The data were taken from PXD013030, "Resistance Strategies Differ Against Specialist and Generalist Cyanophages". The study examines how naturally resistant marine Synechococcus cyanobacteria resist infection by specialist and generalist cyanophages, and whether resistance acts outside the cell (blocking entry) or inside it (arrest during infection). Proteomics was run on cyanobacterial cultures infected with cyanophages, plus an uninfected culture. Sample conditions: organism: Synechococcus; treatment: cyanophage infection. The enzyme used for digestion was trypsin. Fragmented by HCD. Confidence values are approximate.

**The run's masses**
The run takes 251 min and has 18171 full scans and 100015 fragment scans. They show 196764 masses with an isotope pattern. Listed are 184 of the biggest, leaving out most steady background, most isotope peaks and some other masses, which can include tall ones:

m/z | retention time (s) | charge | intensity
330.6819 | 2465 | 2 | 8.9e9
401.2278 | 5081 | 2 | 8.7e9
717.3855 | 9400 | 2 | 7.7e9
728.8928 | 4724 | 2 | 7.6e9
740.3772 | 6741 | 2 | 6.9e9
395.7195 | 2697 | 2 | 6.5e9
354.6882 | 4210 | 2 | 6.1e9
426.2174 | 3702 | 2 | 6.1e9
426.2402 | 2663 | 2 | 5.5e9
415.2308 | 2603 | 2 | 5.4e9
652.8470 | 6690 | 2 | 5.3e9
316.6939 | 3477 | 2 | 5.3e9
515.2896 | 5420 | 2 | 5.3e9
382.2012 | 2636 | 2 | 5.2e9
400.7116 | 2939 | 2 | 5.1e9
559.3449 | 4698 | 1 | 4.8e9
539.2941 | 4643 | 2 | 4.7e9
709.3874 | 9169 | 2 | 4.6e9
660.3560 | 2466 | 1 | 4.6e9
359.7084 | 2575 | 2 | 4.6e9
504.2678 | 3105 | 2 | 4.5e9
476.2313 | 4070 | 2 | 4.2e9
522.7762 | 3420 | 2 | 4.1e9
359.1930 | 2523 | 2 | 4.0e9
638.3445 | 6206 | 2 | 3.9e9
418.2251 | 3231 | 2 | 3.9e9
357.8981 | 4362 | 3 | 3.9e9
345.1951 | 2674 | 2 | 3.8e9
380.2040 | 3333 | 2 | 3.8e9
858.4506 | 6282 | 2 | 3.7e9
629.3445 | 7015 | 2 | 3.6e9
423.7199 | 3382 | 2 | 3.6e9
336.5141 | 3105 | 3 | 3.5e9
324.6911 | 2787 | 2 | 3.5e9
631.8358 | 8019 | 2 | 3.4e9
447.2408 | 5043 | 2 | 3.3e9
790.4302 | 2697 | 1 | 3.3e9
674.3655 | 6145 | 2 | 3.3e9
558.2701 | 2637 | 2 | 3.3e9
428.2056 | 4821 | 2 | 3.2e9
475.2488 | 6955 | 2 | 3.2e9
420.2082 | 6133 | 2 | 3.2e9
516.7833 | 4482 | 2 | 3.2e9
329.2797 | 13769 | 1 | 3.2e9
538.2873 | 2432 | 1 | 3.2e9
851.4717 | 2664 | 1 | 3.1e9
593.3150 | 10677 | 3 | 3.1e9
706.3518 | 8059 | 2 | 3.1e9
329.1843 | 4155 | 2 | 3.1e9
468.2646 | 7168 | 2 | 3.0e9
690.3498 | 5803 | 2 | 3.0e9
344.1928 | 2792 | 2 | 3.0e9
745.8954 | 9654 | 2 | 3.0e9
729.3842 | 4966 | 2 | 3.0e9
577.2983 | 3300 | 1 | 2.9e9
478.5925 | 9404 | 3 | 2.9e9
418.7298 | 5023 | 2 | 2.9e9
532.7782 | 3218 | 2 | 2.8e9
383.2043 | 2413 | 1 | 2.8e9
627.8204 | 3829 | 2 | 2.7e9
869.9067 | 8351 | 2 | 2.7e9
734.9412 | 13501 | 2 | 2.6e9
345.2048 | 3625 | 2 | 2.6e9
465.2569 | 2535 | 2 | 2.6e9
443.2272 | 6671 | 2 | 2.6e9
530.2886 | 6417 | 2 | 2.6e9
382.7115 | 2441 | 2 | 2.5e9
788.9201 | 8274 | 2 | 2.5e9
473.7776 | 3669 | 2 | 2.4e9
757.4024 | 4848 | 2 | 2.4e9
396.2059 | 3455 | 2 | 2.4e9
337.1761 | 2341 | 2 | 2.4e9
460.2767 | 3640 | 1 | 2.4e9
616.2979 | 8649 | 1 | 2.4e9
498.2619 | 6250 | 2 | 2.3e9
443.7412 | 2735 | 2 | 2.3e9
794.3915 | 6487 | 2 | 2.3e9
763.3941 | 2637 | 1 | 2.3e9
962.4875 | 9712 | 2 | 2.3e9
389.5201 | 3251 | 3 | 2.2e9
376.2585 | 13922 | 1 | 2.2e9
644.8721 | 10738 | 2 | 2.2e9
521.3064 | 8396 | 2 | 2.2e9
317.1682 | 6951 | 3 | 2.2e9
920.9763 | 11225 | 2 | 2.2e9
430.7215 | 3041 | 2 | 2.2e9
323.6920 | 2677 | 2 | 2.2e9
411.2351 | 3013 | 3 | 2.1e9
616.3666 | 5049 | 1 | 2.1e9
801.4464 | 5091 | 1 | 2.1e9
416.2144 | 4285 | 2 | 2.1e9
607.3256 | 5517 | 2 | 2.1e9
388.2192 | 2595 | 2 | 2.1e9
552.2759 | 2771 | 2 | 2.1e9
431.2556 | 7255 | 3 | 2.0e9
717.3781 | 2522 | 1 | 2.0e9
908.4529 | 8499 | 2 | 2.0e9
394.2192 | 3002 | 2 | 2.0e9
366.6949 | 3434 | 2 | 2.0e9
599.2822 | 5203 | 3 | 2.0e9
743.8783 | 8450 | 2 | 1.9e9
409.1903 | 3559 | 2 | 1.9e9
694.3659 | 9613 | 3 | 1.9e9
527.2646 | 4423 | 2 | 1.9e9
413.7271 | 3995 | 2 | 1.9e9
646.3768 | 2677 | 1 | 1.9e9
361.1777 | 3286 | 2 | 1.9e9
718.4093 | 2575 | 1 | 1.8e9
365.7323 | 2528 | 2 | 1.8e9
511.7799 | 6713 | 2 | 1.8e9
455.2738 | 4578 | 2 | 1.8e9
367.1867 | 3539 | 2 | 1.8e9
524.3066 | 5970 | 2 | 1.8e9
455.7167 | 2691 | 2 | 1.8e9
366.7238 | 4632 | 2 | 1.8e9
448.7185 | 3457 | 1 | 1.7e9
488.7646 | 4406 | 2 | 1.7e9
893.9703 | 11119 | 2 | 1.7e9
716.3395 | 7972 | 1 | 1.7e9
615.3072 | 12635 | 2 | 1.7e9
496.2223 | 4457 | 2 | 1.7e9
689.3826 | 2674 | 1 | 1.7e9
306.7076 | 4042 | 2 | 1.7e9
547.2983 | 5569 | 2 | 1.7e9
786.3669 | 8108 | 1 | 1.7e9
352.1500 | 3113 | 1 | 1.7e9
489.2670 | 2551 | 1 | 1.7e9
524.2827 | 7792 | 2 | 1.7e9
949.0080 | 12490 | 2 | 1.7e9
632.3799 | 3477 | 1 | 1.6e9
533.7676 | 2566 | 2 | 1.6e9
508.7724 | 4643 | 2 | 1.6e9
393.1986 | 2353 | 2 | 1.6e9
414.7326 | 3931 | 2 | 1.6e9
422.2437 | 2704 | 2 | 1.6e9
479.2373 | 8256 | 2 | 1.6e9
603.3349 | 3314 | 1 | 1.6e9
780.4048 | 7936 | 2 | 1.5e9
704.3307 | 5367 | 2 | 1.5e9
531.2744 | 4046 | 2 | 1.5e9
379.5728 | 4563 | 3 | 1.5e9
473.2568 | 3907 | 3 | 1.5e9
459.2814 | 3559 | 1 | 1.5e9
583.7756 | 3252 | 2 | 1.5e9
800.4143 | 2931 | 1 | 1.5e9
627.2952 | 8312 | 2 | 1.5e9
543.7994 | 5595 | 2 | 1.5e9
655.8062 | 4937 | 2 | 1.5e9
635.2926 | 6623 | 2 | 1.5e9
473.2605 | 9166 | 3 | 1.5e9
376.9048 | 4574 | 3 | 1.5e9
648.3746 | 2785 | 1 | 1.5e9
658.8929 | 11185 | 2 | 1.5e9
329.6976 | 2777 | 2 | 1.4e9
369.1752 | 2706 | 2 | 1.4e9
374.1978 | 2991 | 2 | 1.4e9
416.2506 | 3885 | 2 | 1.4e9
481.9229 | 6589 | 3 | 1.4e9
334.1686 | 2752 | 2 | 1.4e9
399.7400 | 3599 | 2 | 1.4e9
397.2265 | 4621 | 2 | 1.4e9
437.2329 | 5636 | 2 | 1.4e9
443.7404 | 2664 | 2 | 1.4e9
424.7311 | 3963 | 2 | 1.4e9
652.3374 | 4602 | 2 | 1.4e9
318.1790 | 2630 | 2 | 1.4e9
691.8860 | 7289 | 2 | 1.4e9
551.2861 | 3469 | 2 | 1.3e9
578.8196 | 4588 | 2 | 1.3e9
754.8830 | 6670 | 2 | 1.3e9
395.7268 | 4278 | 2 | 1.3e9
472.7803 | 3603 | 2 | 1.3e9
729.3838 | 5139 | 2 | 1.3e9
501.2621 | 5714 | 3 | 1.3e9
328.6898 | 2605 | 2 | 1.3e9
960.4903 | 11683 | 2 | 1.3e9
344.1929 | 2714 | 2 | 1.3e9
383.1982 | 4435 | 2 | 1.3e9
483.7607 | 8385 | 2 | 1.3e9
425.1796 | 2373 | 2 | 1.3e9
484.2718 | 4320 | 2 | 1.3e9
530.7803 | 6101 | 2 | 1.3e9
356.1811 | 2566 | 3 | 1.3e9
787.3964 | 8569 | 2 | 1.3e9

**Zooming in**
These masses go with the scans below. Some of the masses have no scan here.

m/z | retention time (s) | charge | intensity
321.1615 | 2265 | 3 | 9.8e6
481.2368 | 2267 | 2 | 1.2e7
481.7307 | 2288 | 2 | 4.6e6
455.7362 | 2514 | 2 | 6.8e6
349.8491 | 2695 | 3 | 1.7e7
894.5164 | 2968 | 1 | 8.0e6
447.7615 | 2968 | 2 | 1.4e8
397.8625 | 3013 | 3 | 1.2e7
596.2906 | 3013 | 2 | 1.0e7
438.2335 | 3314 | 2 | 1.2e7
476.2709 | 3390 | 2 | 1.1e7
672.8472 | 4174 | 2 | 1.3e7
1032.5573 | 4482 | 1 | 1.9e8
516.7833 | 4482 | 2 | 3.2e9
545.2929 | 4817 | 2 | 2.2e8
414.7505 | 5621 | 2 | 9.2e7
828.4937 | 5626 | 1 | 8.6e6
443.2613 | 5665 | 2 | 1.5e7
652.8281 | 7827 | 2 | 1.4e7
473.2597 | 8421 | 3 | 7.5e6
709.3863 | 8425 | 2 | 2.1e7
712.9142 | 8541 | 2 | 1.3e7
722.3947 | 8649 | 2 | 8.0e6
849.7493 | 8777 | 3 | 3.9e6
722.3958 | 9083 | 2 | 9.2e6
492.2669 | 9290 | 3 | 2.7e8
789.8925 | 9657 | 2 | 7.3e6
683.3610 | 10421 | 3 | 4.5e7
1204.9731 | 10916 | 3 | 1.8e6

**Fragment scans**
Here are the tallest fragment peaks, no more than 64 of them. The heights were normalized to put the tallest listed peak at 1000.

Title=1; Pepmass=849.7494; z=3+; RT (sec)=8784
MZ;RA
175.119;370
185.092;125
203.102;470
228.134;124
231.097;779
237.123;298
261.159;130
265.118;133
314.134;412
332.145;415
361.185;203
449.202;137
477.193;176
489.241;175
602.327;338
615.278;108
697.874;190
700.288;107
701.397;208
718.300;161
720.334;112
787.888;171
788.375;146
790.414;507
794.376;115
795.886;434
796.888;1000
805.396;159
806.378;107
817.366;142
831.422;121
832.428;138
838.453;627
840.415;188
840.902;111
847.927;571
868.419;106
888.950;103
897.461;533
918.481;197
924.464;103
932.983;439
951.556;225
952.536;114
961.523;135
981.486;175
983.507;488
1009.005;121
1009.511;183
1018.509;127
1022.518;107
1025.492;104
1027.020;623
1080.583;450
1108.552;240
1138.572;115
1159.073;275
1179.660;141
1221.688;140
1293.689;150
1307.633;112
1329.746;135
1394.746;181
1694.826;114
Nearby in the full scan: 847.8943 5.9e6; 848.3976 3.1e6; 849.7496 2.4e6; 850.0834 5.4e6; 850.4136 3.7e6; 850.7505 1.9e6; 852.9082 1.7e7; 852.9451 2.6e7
Explained peaks: y1 at 175.119, y3 at 361.185, y4 at 489.241, y5 at 602.327, y6 at 701.397, y7 at 838.453, y9 at 1080.583, y10 at 1179.660, y11 at 1293.689, y12 at 1394.746, y12²⁺ at 697.874, y14²⁺ at 790.414, y15²⁺ at 847.927, y16²⁺ at 897.461, y17²⁺ at 932.983, y18²⁺ at 983.507, y19²⁺ at 1027.020, y20²⁺ at 1108.552, y21²⁺ at 1159.073, b2 at 231.097, b3 at 332.145, y16-NH3²⁺ at 888.950, y17-NH3²⁺ at 924.464, y19-NH3²⁺ at 1018.509, b3-H2O at 314.134, b4-H2O at 477.193, a2 at 203.102, int. TY-CO at 237.123, int. TY at 265.118
Ranked matches:
#1 TETYSTAVDGQTNVEIHVLQGER - 0.99

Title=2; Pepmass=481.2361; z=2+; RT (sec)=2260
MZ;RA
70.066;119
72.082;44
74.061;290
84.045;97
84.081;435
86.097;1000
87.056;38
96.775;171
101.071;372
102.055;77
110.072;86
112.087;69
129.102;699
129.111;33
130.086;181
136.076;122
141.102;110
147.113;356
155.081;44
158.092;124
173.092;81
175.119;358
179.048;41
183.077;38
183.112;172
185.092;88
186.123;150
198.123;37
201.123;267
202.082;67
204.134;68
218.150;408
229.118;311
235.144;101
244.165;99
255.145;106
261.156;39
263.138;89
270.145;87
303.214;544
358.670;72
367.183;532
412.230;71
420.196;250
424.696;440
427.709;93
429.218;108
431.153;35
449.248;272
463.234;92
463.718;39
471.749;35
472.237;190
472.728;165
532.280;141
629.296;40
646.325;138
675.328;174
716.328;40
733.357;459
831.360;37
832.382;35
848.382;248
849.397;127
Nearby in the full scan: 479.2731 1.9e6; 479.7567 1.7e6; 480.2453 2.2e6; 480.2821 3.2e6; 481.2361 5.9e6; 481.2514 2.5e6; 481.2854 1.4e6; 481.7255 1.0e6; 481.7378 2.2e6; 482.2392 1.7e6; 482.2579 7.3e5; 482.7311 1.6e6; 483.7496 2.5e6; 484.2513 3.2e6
Explained peaks: y1 at 175.119, y2 at 303.214, y4 at 532.280, y5 at 646.325, y6 at 733.357, y6²⁺ at 367.183, y7 at 848.382, y7²⁺ at 424.696, b2 at 229.118, y1-NH3 at 158.092, y5-NH3 at 629.296, y6-NH3 at 716.328, y6-NH3²⁺ at 358.670, y7-NH3 at 831.360, a2 at 201.123, p-H2O²⁺ at 472.237, p-NH3²⁺ at 472.728, int. SN at 202.082, int. DSNN at 431.153, immonium K-NH3 at 84.081, immonium L/I at 86.097, immonium N at 87.056, immonium R-NH3 at 112.087
Ranked matches:
#1 LDSNNDKR - 0.90

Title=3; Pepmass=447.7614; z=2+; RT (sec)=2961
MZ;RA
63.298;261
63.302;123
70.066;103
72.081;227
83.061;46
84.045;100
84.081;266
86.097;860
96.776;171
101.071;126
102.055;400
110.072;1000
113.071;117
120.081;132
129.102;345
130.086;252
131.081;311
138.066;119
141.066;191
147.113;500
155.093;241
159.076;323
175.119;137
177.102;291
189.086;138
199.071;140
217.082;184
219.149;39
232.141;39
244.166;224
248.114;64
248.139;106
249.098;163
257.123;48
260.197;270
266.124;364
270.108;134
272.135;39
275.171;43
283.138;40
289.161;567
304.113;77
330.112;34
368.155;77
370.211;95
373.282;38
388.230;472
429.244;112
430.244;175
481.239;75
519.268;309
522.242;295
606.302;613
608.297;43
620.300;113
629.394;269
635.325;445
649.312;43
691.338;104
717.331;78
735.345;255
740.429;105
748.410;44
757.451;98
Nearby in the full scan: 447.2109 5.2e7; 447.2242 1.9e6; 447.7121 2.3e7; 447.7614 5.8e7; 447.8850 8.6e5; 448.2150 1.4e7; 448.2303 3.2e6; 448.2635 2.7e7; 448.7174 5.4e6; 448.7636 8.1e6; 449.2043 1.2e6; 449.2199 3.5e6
Explained peaks: y1 at 147.113, y2 at 260.197, y3 at 373.282, y7 at 629.394, y8 at 757.451, b2 at 266.124, b6 at 522.242, b7 at 635.325, b8 at 748.410, y1-H2O at 129.102, y1-NH3 at 130.086, y8-NH3 at 740.429, b2-H2O at 248.114, b2-NH3 at 249.098, int. QGA at 257.123, immonium Q-NH3 at 84.045, immonium K-NH3 at 84.081, immonium L/I at 86.097, immonium Q at 101.071, immonium H at 110.072
Ranked matches:
#1 HQGAGAILK - 0.99
Likely co-fragmented peptide: ASESMVGGR/2 at m/z 447.21, with b2 at 159.076, y1 at 175.119, y2 at 232.141, y3 at 289.161, y4 at 388.230, y5 at 519.268, y6 at 606.302, y7 at 735.345

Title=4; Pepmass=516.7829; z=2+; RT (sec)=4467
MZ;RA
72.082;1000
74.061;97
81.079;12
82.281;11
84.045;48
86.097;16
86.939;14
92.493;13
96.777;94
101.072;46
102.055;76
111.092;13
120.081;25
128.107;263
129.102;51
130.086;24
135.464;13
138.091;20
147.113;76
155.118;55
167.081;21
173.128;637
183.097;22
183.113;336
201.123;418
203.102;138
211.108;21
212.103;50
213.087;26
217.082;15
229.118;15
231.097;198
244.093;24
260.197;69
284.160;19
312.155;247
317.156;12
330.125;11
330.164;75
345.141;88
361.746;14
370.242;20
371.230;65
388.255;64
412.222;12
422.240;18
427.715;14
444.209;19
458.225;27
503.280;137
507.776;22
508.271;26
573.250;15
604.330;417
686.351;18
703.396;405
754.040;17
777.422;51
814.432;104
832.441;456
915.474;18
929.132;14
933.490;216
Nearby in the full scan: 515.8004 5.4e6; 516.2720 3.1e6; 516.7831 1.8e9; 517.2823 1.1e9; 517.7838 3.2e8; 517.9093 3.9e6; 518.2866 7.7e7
Explained peaks: y1 at 147.113, y2 at 260.197, y3 at 388.255, y4 at 503.280, y5 at 604.330, y6 at 703.396, y7 at 832.441, y8 at 933.490, b2 at 201.123, b3 at 330.164, y1-H2O at 129.102, y1-NH3 at 130.086, y3-H2O at 370.242, y3-NH3 at 371.230, y7-H2O at 814.432, y8-H2O at 915.474, b2-H2O at 183.113, b3-H2O at 312.155, a2 at 173.128, p-H2O²⁺ at 507.776, p-NH3²⁺ at 508.271, int. TE-CO at 203.102, int. EV-H2O at 211.108, int. TE-H2O at 213.087, int. TD at 217.082, int. EV at 229.118, int. TE at 231.097, int. DQ at 244.093, int. TDQ at 345.141, int. VTDQ at 444.209, int. TDQL at 458.225, immonium V at 72.082, immonium T at 74.061, immonium E-H2O at 84.045, immonium L/I at 86.097, immonium Q at 101.072, immonium E at 102.055
Ranked matches:
#1 VTEVTDQLK - 0.99

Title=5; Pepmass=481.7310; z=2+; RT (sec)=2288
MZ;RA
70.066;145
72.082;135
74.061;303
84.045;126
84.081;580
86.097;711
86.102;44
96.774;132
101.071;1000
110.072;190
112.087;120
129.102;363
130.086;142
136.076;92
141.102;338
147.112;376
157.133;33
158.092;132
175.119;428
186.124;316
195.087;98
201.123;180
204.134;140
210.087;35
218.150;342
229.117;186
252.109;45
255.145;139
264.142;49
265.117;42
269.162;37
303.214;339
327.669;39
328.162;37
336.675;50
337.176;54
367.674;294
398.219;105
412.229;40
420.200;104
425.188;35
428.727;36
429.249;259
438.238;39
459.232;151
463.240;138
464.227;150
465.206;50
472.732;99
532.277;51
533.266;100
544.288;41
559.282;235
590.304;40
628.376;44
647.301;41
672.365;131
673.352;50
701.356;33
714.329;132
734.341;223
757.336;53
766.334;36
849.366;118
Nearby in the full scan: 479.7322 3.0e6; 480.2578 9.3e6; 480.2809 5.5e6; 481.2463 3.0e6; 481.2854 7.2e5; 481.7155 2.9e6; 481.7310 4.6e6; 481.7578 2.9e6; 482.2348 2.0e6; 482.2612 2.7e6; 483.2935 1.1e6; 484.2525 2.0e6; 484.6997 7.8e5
Against scan 2, this peptide measures about 0.99 Da heavier. Recurring here: that scan's b2, y1 and y2. Shifted by that mass, divided by the ion's charge: that scan's y4 to 533.266, y6 to 734.341, y6²⁺ to 367.674, y7 to 849.366, y7²⁺ to 425.188.
Explained peaks: y1 at 175.119, y2 at 303.214, y4 at 533.266, y6 at 734.341, y6²⁺ at 367.674, y7 at 849.366, y7²⁺ at 425.188, b2 at 229.117, y1-NH3 at 158.092, a2 at 201.123, immonium K-NH3 at 84.081, immonium L/I at 86.097, immonium R-NH3 at 112.087
Ranked matches:
#1 LDSNN(deam)DKR - 0.65
#2 LDSN(deam)NDKR - 0.30
The peaks do not settle the modification site.

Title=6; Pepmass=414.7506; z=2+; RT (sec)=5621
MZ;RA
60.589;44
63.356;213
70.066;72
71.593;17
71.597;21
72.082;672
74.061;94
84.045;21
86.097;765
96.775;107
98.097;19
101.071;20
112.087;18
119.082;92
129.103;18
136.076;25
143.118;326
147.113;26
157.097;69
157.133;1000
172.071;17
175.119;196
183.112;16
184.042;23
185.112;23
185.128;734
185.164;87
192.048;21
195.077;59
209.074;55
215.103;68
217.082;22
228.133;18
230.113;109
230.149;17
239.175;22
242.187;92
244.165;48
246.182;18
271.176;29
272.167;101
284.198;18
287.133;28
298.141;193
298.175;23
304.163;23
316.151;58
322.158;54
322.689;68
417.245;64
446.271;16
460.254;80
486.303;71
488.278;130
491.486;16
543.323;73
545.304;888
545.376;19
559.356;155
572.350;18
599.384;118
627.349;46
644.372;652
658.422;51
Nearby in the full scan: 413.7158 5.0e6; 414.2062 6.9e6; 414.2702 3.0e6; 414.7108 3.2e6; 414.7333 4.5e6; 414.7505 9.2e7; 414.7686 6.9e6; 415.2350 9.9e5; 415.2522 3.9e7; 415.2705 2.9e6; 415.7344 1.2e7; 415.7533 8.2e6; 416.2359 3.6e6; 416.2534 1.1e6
Explained peaks: y1 at 175.119, y2 at 304.163, y3 at 417.245, y4 at 488.278, y5 at 545.304, y6 at 644.372, y6²⁺ at 322.689, b2 at 185.128, b3 at 284.198, y2-NH3 at 287.133, y6-NH3 at 627.349, a2 at 157.133, int. VG-CO at 129.103, int. VG at 157.097, int. VGA at 228.133, immonium V at 72.082, immonium E-H2O at 84.045, immonium L/I at 86.097, immonium R-NH3 at 112.087
Ranked matches:
#1 ALVGALER - 0.99

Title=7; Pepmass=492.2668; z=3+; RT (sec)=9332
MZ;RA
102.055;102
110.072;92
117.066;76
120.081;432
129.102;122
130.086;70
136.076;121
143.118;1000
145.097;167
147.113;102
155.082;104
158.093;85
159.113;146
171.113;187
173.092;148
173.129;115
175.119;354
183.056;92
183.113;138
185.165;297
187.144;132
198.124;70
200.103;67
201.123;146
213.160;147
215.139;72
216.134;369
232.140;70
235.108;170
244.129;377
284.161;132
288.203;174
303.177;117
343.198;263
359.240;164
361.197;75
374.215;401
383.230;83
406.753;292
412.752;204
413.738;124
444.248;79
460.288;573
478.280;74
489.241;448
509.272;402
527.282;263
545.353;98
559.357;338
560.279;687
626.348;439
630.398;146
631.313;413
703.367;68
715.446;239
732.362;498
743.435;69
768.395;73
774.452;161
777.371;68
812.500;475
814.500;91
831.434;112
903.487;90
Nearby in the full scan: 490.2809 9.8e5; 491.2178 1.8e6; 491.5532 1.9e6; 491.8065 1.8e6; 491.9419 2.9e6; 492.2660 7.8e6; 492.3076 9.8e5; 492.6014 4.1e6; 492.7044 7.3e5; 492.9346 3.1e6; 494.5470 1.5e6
Explained peaks: y1 at 175.119, y2 at 232.140, y3 at 303.177, y4 at 374.215, y5 at 489.241, y6 at 560.279, y7 at 631.313, y8 at 732.362, y9 at 831.434, b2 at 244.129, b3 at 343.198, b4 at 444.248, b7 at 743.435, y1-NH3 at 158.093, b5-H2O at 527.282, b6-H2O at 626.348, a1 at 117.066, a2 at 216.134, int. AAG at 200.103
Ranked matches:
#1 (cam)-SVVTTVVTAADAAGR - 0.70

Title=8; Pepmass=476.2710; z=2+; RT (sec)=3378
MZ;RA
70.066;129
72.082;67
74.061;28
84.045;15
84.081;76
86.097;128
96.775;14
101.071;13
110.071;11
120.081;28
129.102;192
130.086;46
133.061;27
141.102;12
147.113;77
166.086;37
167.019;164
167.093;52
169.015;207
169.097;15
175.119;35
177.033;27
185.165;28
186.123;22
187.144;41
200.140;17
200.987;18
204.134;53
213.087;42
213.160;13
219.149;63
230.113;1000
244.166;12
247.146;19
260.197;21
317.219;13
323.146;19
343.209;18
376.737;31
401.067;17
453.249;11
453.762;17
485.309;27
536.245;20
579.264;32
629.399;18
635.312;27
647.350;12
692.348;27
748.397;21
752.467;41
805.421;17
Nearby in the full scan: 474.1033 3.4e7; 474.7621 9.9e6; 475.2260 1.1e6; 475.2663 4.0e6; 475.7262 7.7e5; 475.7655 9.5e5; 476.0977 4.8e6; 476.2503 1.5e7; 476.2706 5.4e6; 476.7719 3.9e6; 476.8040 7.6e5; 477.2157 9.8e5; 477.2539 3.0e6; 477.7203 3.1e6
Explained peaks: y1 at 147.113, y2 at 260.197, y7 at 629.399, b2 at 323.146, b6 at 579.264, b7 at 692.348, y1-H2O at 129.102, y1-NH3 at 130.086, a1 at 167.093, immonium Q-NH3 at 84.045, immonium K-NH3 at 84.081, immonium L/I at 86.097, immonium Q at 101.071, immonium H at 110.071
Ranked matches:
#1 (cam)-HQGAGAILK - 0.35

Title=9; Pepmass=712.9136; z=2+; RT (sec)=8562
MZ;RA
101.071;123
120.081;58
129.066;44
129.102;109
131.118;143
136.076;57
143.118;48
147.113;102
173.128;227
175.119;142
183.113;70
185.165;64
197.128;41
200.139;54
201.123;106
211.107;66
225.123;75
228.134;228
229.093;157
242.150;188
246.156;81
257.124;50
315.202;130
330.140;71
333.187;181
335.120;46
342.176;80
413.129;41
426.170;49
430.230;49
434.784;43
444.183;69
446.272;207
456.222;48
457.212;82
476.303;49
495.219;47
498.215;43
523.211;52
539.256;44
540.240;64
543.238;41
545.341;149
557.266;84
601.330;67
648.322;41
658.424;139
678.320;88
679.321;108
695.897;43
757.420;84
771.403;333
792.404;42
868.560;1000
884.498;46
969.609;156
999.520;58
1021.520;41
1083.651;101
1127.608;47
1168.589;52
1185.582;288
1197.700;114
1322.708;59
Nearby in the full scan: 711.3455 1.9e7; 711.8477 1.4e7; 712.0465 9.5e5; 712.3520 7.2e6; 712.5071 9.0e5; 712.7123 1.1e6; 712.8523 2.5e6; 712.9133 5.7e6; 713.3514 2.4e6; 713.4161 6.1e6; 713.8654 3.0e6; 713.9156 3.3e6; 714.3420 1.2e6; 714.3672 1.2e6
Explained peaks: y1 at 175.119, y2 at 246.156, y3 at 333.187, y4 at 446.272, y5 at 545.341, y6 at 658.424, y8 at 868.560, y8²⁺ at 434.784, y9 at 969.609, y10 at 1083.651, y11 at 1197.700, b2 at 228.134, b3 at 342.176, b4 at 456.222, b5 at 557.266, y9-H2O²⁺ at 476.303, b2-NH3 at 211.107, b5-H2O at 539.256, b5-NH3 at 540.240, a2 at 200.139, int. IS-CO at 173.128, int. IS-H2O at 183.113, int. IS at 201.123, int. NN at 229.093, int. NNT at 330.140, int. NNNT at 444.183
Ranked matches:
#1 INNNTPILVISAR - 0.99
Likely co-fragmented peptide: LQGEDIPLMDPAK/2 at m/z 713.87, with y1 at 147.113, b2 at 242.150, y3 at 315.202, y4 at 430.230, b5 at 543.238, y7 at 771.403, y9 at 999.520, y11 at 1185.582

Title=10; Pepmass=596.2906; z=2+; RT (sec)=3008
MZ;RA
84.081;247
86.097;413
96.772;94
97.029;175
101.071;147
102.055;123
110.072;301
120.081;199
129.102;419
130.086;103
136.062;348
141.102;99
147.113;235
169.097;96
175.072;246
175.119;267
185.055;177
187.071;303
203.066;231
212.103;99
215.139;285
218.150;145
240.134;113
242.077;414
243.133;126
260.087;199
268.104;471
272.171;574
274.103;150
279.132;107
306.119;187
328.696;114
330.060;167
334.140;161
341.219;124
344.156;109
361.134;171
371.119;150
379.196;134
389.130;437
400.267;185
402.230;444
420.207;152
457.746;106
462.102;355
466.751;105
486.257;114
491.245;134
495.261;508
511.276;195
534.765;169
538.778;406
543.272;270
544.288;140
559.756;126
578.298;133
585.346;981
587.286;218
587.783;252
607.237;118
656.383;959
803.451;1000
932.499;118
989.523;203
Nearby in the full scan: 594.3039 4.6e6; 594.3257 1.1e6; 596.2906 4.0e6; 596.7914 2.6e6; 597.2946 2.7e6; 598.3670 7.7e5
Explained peaks: y1 at 175.119, y2 at 272.171, y3 at 400.267, y5 at 585.346, y6 at 656.383, y6²⁺ at 328.696, y7 at 803.451, y7²⁺ at 402.230, y8 at 932.499, y8²⁺ at 466.751, y9 at 989.523, y9²⁺ at 495.261, y10²⁺ at 538.778, b2 at 203.066, b3 at 260.087, b4 at 389.130, b6 at 607.237, y8-H2O²⁺ at 457.746, y9-H2O²⁺ at 486.257, b2-H2O at 185.055, b3-H2O at 242.077, b4-H2O at 371.119, a2 at 175.072, a4 at 361.134, p-H2O²⁺ at 587.286, p-NH3²⁺ at 587.783, int. GE at 187.071, int. SGE at 274.103, int. GEF at 334.140, immonium K-NH3 at 84.081, immonium Q at 101.071, immonium E at 102.055, immonium F at 120.081
Ranked matches:
#1 DSGEFAGQKPR - 0.99

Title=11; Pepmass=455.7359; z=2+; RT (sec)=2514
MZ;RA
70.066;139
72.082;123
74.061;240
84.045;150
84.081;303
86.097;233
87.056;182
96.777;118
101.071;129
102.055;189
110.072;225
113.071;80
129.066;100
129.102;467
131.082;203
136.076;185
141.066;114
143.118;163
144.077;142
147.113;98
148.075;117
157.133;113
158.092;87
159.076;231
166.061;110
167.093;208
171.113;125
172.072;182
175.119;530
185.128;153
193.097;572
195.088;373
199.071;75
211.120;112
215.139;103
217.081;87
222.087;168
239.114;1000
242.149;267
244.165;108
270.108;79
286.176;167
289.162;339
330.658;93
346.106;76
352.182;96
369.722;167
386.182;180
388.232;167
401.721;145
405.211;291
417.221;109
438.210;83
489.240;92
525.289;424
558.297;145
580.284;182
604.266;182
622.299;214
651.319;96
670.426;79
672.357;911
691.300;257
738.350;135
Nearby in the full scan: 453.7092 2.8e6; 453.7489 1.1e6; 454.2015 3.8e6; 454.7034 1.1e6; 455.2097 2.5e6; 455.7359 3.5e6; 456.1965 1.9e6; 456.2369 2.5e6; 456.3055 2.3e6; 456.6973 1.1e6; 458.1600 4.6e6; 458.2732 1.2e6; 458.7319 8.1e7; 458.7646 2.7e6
Explained peaks: y1 at 175.119, y5 at 525.289, y6 at 672.357, y7²⁺ at 405.211, b2 at 239.114, b3 at 386.182, y1-NH3 at 158.092, a1 at 74.061, a2 at 211.120, immonium H at 110.072
Ranked matches:
#1 THFAAAHR - 0.95

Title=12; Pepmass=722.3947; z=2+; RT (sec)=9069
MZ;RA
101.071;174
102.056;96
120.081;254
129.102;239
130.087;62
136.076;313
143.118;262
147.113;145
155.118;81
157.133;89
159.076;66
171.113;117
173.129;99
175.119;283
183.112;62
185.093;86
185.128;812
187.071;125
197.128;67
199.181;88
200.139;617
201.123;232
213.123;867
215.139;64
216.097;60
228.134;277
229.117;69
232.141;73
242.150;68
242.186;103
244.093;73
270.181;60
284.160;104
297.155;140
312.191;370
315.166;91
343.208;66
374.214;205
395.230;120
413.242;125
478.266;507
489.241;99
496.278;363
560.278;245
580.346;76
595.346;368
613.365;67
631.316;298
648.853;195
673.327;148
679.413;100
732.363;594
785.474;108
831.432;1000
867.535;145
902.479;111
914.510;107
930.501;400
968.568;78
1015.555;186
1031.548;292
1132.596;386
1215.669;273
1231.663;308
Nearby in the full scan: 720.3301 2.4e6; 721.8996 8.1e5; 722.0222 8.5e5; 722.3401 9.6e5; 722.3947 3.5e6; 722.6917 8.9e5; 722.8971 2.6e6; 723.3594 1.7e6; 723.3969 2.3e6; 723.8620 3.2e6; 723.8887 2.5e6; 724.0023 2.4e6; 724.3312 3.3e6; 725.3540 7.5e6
Explained peaks: y1 at 175.119, y2 at 232.141, y4 at 374.214, y5 at 489.241, y6 at 560.278, y7 at 631.316, y8 at 732.363, y9 at 831.432, y10 at 930.501, y11 at 1031.548, y12 at 1132.596, y13 at 1231.663, b2 at 213.123, b3 at 312.191, b4 at 413.242, b4-H2O at 395.230, b5-H2O at 496.278, b6-H2O at 595.346, a2 at 185.128, int. AD-CO at 159.076, int. VT-CO at 173.129, int. VT-H2O at 183.112, int. AD at 187.071, int. VT at 201.123
Ranked matches:
#1 (+26)-SVVTTVVTAADAAGR - 0.85

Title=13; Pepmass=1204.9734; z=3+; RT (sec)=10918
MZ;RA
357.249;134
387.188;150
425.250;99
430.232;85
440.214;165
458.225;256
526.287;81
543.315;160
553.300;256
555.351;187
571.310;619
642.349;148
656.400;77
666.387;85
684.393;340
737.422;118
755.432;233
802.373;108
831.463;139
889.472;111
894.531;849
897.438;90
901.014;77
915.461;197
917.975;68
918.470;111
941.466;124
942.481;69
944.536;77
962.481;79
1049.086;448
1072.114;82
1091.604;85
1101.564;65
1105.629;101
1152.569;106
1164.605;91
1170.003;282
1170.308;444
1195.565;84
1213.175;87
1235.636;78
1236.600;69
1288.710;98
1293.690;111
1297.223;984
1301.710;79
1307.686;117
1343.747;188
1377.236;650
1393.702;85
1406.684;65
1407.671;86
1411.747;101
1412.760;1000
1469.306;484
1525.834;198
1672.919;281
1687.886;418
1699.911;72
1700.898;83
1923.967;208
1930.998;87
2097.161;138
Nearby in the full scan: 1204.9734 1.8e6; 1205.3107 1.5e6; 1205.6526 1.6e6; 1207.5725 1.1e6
Explained peaks: y3 at 357.249, y5 at 555.351, y8 at 894.531, y16²⁺ at 889.472, b4 at 387.188, b5 at 458.225, b6 at 571.310, b7 at 684.393, b8 at 755.432, b9 at 915.461, b5-H2O at 440.214, b6-H2O at 553.300, b7-H2O at 666.387, b8-H2O at 737.422, a5 at 430.232, a6 at 543.315, a7 at 656.400, int. PAQK at 425.250
Ranked matches:
#1 TGLDALIAC(cam)PANTLPAQKPEAEGM(cam)VIPIEPTPLK - 0.15
#2 TGLDALIAC(cam)PANTLPAQKPEAE(cam)GMVIPIEPTPLK - 0.10
#3 TGLDALIAC(cam)PANTLPAQKPE(cam)AEGMVIPIEPTPLK - 0.10
The peaks do not settle the modification site.

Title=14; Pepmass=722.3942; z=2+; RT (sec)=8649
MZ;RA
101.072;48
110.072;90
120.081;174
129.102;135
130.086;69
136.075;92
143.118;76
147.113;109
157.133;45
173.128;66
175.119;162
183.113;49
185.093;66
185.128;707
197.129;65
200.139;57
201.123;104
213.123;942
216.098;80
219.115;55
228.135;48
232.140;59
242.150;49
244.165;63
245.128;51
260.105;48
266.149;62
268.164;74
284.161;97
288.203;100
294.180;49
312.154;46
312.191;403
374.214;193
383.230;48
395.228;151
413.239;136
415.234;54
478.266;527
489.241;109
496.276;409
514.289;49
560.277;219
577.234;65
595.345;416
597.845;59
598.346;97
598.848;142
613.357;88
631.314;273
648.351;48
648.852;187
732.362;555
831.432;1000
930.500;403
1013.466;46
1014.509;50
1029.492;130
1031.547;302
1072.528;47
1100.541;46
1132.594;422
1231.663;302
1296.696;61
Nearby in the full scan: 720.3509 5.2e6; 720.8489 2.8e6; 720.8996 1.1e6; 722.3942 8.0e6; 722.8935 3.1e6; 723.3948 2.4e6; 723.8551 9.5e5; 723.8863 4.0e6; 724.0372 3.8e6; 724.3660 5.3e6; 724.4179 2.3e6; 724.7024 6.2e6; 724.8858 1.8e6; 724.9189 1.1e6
The same precursor as scan 12, but 7 min earlier. The peaks in common include that scan's y6, y7, y8, y9, y10, y11, y12 and y13.
Explained peaks: y1 at 175.119, y2 at 232.140, y4 at 374.214, y5 at 489.241, y6 at 560.277, y7 at 631.314, y8 at 732.362, y9 at 831.432, y10 at 930.500, y11 at 1031.547, y12 at 1132.594, y13 at 1231.663, b2 at 213.123, b3 at 312.191, b4 at 413.239, b5 at 514.289, b6 at 613.357, b3-H2O at 294.180, b4-H2O at 395.228, b5-H2O at 496.276, b6-H2O at 595.345, a2 at 185.128, int. VT-CO at 173.128, int. VT-H2O at 183.113, int. VT at 201.123
Ranked matches:
#1 (+26)-SVVTTVVTAADAAGR - 0.85

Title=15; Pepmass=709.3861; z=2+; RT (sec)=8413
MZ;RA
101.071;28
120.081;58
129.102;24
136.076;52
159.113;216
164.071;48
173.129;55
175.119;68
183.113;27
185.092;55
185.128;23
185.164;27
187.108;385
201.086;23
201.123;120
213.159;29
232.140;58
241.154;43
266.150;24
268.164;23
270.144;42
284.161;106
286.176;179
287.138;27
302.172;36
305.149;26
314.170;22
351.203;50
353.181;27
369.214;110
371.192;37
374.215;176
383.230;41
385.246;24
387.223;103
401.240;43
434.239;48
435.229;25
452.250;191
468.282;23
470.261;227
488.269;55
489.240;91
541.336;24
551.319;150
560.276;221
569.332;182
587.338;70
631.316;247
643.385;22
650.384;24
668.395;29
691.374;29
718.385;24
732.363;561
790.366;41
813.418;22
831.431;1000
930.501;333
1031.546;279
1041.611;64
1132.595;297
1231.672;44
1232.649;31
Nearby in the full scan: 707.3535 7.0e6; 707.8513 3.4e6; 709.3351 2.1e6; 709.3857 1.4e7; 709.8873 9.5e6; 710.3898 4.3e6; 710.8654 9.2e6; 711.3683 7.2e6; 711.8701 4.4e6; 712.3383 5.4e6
Against scan 14, this peptide measures about 26.02 Da lighter. Recurring here: that scan's y6, y7, y8, y9, y10, y11, y12 and y13. Shifted by that mass: scan 14's b2 to 187.108, b3 to 286.176, b4 to 387.223, b5 to 488.269, b6 to 587.338.
Explained peaks: y1 at 175.119, y2 at 232.140, y4 at 374.215, y5 at 489.240, y6 at 560.276, y7 at 631.316, y8 at 732.363, y9 at 831.431, y10 at 930.501, y11 at 1031.546, y12 at 1132.595, y13 at 1231.672, b2 at 187.108, b3 at 286.176, b4 at 387.223, b5 at 488.269, b6 at 587.338, y9-H2O at 813.418, b3-H2O at 268.164, b4-H2O at 369.214, b5-H2O at 470.261, b6-H2O at 569.332, b7-H2O at 668.395, a2 at 159.113, int. VT-CO at 173.129, int. VT-H2O at 183.113, int. VT at 201.123, int. VTT-H2O at 284.161, int. VTT at 302.172, int. VVTT at 401.240
Ranked matches:
#1 SVVTTVVTAADAAGR - 0.99

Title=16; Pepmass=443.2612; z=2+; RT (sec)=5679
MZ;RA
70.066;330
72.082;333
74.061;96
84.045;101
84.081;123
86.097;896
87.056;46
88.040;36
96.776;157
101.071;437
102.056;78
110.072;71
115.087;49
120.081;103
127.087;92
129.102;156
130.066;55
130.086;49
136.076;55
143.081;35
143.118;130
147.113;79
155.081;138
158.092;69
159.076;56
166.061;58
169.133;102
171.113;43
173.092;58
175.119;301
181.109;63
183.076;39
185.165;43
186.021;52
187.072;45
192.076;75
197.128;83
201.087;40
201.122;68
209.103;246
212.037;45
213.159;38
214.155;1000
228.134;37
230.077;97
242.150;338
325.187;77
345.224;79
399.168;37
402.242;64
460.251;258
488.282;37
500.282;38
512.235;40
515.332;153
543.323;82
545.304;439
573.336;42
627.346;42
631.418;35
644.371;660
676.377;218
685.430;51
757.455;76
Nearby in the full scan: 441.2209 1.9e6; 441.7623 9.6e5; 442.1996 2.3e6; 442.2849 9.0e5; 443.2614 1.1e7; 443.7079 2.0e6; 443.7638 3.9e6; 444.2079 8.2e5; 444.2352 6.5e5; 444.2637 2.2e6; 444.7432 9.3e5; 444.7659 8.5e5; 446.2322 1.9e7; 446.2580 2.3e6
Against scan 6, the neutral mass is about 57.02 Da heavier. The peaks in common include scan 6's y1, y4, y5 and y6. Shifted by that mass: scan 6's b2 to 242.150.
Explained peaks: y1 at 175.119, y4 at 488.282, y5 at 545.304, y6 at 644.371, y7 at 757.455, b2 at 242.150, y1-NH3 at 158.092, y6-NH3 at 627.346, a1 at 101.071, a2 at 214.155, int. LV-CO at 185.165, int. LV at 213.159, int. VGA at 228.134, immonium V at 72.082, immonium E-H2O at 84.045, immonium L/I at 86.097, immonium E at 102.056
Ranked matches:
#1 (cam)-ALVGALER - 0.80
#2 GALVEAGIR - 0.05
Another sequence also explains some of the peaks.

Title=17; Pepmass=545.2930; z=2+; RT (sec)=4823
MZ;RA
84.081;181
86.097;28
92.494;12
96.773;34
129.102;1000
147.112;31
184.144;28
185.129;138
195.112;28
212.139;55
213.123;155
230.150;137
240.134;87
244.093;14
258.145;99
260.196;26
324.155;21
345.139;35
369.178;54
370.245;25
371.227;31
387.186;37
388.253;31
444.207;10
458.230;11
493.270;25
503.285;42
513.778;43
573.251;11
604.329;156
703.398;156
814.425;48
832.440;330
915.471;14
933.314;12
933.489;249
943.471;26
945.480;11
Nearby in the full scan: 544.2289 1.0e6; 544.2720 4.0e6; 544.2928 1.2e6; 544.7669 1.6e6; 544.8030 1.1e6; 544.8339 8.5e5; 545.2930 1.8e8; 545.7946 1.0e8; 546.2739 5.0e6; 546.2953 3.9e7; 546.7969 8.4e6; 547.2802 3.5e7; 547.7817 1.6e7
Compared with scan 4, this peptide measures about 57.02 Da heavier. The peaks in common include that scan's y1, y2, y3, y4, y5, y6, y7 and y8. Moved by the same mass: scan 4's b2 to 258.145, b3 to 387.186.
Explained peaks: y1 at 147.112, y2 at 260.196, y3 at 388.253, y4 at 503.285, y5 at 604.329, y6 at 703.398, y7 at 832.440, y8 at 933.489, b2 at 258.145, b3 at 387.186, b8 at 943.471, y3-H2O at 370.245, y3-NH3 at 371.227, y7-H2O at 814.425, y8-H2O at 915.471, b2-H2O at 240.134, b3-H2O at 369.178, a1 at 129.102, a2 at 230.150, int. DQ at 244.093, int. TDQ at 345.139, int. VTDQ at 444.207, immonium K-NH3 at 84.081, immonium L/I at 86.097
Ranked matches:
#1 (cam)-VTEVTDQLK - 0.75

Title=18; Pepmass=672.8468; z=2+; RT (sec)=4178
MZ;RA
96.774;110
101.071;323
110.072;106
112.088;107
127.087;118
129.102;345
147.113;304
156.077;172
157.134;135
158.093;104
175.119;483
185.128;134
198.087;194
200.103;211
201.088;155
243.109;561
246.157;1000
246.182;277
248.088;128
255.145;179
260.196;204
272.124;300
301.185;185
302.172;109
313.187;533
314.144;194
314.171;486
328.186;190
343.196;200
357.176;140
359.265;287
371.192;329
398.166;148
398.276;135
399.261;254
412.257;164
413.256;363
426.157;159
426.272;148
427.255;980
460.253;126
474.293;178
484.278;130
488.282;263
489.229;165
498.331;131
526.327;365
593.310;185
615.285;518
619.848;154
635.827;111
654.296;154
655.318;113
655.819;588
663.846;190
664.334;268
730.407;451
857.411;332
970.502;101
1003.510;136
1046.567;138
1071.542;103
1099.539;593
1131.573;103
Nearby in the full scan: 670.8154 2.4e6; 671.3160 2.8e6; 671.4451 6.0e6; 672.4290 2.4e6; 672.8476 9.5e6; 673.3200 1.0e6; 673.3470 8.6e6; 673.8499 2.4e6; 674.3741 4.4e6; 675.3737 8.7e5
Explained peaks: y1 at 175.119, y2 at 246.157, y4 at 488.282, y6 at 730.407, y9 at 1003.510, y10 at 1131.573, b5 at 615.285, b7 at 857.411, b8 at 970.502, b9 at 1099.539, y1-NH3 at 158.093, a9 at 1071.542, p-H2O²⁺ at 663.846, p-NH3²⁺ at 664.334, int. IEA at 314.171, immonium Q at 101.071, immonium R-NH3 at 112.088
Ranked matches:
#1 (cam)-RQASDIEIEAR - 0.80

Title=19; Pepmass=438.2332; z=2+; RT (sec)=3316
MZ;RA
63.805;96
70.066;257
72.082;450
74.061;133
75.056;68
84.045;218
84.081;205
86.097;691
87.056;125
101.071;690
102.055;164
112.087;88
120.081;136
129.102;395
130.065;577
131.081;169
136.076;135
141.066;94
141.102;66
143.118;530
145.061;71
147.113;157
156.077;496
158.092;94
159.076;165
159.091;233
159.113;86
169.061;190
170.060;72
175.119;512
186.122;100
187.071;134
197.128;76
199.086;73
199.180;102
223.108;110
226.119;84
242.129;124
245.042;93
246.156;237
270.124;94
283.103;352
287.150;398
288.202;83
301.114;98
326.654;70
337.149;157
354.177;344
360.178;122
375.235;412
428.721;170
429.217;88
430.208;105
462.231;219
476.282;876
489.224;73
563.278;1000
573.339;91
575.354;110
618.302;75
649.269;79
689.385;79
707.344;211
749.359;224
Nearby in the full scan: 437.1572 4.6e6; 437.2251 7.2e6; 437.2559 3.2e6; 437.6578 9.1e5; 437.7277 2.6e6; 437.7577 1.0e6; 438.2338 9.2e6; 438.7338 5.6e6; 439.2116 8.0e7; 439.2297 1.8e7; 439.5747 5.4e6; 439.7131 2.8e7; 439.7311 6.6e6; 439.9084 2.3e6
Explained peaks: y1 at 175.119, y2 at 288.202, y3 at 375.235, y4 at 476.282, y5 at 575.354, b2 at 187.071, b3 at 301.114, y1-NH3 at 158.092, b2-H2O at 169.061, b3-H2O at 283.103, a1 at 102.055, a2 at 159.076, immonium V at 72.082, immonium T at 74.061, immonium E-H2O at 84.045, immonium L/I at 86.097, immonium N at 87.056, immonium R-NH3 at 112.087
Ranked matches:
#1 EGNVTSIR - 0.99

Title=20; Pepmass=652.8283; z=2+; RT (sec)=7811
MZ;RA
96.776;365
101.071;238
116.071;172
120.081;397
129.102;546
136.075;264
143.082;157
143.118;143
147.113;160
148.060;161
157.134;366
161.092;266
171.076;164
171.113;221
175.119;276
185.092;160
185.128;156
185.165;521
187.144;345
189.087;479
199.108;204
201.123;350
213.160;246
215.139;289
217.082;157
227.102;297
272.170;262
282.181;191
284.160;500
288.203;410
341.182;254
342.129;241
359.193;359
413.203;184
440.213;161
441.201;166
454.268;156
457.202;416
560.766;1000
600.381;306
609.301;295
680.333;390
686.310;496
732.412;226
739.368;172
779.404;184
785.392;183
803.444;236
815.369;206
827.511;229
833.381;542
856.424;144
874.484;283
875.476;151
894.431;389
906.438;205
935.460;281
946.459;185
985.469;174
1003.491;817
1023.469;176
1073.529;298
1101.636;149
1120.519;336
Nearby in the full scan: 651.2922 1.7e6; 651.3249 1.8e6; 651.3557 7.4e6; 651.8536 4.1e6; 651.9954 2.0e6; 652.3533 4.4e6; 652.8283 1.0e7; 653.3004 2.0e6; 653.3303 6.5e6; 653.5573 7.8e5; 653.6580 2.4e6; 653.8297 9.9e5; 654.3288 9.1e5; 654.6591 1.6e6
Explained peaks: y1 at 148.060, y4 at 457.202, y6 at 686.310, y7 at 833.381, y8 at 946.459, y9 at 1003.491, y11²⁺ at 609.301, b2 at 189.087, b4 at 359.193, y7-H2O at 815.369, y9-H2O at 985.469, b2-H2O at 171.076, b3-H2O at 284.160, b4-H2O at 341.182, b5-H2O at 454.268, a2 at 161.092, immonium Q at 101.071, immonium F at 120.081
Ranked matches:
#1 STIGLFTQHTAE - 0.99

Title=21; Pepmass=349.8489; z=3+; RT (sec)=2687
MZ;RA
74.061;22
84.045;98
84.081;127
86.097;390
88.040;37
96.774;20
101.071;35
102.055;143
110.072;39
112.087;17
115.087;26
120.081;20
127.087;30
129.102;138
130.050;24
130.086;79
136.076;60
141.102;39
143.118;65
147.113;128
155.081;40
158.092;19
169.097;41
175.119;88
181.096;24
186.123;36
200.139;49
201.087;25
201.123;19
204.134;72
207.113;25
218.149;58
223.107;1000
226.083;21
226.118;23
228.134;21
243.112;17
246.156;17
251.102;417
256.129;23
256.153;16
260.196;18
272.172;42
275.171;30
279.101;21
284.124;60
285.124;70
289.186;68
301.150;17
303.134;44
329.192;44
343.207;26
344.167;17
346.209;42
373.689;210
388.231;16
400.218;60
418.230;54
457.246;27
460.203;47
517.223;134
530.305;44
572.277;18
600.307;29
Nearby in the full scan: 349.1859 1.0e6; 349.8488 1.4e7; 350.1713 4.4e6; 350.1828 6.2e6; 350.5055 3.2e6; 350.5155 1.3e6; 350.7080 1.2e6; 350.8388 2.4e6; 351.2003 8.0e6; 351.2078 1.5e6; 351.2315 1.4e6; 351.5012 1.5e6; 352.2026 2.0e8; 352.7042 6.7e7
Explained peaks: y1 at 147.113, y1²⁺ at 74.061, y2 at 218.149, y3 at 289.186, y4 at 418.230, b2 at 301.150, b4 at 517.223, y1-H2O at 129.102, y1-NH3 at 130.086, y2-H2O at 200.139, y2-NH3 at 201.123, y4-H2O at 400.218, b2-NH3 at 284.124, immonium E-H2O at 84.045, immonium K-NH3 at 84.081, immonium L/I at 86.097, immonium D at 88.040, immonium E at 102.055
Ranked matches:
#1 (cam)-DKTDIEAAK - 0.40
#2 DK(cam)TDIEAAK - 0.20
#3 D(cam)KTDIEAAK - 0.10
The peaks do not settle the modification site.

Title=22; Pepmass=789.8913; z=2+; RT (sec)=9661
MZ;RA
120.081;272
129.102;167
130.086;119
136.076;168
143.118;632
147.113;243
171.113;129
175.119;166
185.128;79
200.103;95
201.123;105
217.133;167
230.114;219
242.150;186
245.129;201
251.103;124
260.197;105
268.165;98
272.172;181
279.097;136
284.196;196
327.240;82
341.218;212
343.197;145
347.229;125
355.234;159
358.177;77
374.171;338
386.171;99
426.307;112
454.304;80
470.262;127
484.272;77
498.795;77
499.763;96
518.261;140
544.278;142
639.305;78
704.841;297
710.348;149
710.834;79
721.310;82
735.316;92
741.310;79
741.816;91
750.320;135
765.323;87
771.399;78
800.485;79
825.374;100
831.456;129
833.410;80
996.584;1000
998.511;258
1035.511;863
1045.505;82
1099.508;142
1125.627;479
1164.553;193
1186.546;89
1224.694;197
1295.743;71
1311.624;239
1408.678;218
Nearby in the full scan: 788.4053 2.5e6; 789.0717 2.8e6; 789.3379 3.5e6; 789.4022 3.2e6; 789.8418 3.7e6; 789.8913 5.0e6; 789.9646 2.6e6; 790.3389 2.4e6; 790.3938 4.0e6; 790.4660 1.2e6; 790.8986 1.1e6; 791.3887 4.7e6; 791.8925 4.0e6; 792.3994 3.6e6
Explained peaks: y1 at 175.119, y5 at 639.305, y6 at 710.348, y7 at 825.374, y9 at 1035.511, y9²⁺ at 518.261, y10 at 1164.553, y11 at 1311.624, y12 at 1408.678, y12²⁺ at 704.841, b1 at 171.113, b2 at 268.165, b4 at 544.278, a1 at 143.118, int. PFE at 374.171, immonium F at 120.081, immonium Y at 136.076
Ranked matches:
#1 (cam)-LPFEPIDAATYER - 0.90

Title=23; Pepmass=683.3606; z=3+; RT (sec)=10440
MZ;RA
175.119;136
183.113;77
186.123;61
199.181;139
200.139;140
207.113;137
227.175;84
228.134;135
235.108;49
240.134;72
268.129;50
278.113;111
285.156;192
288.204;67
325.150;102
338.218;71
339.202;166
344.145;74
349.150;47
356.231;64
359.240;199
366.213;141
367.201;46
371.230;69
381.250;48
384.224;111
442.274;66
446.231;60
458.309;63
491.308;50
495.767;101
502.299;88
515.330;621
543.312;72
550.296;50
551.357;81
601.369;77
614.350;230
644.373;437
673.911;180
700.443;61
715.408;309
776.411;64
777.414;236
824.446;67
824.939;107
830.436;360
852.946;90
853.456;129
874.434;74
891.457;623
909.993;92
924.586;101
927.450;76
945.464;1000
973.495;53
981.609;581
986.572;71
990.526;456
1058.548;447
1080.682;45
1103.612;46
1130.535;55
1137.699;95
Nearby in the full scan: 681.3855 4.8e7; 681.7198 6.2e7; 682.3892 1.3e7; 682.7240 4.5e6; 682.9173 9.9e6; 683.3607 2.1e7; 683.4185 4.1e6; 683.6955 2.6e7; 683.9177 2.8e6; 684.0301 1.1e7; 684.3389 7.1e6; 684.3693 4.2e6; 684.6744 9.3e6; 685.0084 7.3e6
Explained peaks: y1 at 175.119, y2 at 288.204, y3 at 359.240, y4 at 458.309, y5 at 515.330, y6 at 644.373, y7 at 715.408, y8 at 830.436, y9 at 945.464, y10 at 1058.548, b3 at 371.230, b5 at 543.312, b6 at 614.350, b7 at 777.414, b8 at 891.457, b8²⁺ at 446.231, b9 at 990.526, b9²⁺ at 495.767, b10 at 1103.612, y9-H2O at 927.450, b2-H2O at 240.134, b8-NH3 at 874.434, b9-NH3 at 973.495, int. AY-CO at 207.113, int. GVA at 228.134, int. AY at 235.108, int. YN at 278.113, int. LDD at 344.145, int. AYN at 349.150
Ranked matches:
#1 KEIATAYNVLDDAEGVALR - 0.99

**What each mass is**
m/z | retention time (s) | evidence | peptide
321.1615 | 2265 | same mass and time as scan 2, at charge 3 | LDSNNDKR
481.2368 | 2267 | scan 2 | LDSNNDKR
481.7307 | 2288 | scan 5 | LDSNN(deam)DKR (site uncertain)
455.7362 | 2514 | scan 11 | THFAAAHR
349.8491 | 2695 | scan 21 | (cam)-DKTDIEAAK (only a guess)
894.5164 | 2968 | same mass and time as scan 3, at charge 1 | HQGAGAILK
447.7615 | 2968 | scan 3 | HQGAGAILK
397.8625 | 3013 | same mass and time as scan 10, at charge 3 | DSGEFAGQKPR
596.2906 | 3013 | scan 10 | DSGEFAGQKPR
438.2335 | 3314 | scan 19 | EGNVTSIR
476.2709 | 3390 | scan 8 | (cam)-HQGAGAILK (only a guess)
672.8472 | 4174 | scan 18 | (cam)-RQASDIEIEAR (uncertain)
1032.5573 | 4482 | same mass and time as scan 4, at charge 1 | VTEVTDQLK
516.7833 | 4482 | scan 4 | VTEVTDQLK
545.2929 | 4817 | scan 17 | (cam)-VTEVTDQLK (uncertain)
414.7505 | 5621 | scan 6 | ALVGALER
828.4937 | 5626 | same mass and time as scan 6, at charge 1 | ALVGALER
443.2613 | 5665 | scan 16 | (cam)-ALVGALER (uncertain)
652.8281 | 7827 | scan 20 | STIGLFTQHTAE
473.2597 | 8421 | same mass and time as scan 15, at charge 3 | SVVTTVVTAADAAGR
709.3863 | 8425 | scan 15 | SVVTTVVTAADAAGR
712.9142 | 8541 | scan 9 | INNNTPILVISAR
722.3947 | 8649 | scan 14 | (+26)-SVVTTVVTAADAAGR
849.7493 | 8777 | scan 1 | TETYSTAVDGQTNVEIHVLQGER
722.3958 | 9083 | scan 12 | (+26)-SVVTTVVTAADAAGR
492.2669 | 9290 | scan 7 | (cam)-SVVTTVVTAADAAGR (uncertain)
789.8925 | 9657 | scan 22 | (cam)-LPFEPIDAATYER
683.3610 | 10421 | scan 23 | KEIATAYNVLDDAEGVALR
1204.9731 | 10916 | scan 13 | TGLDALIAC(cam)PANTLPAQKPEAEGM(cam)VIPIEPTPLK (only a guess)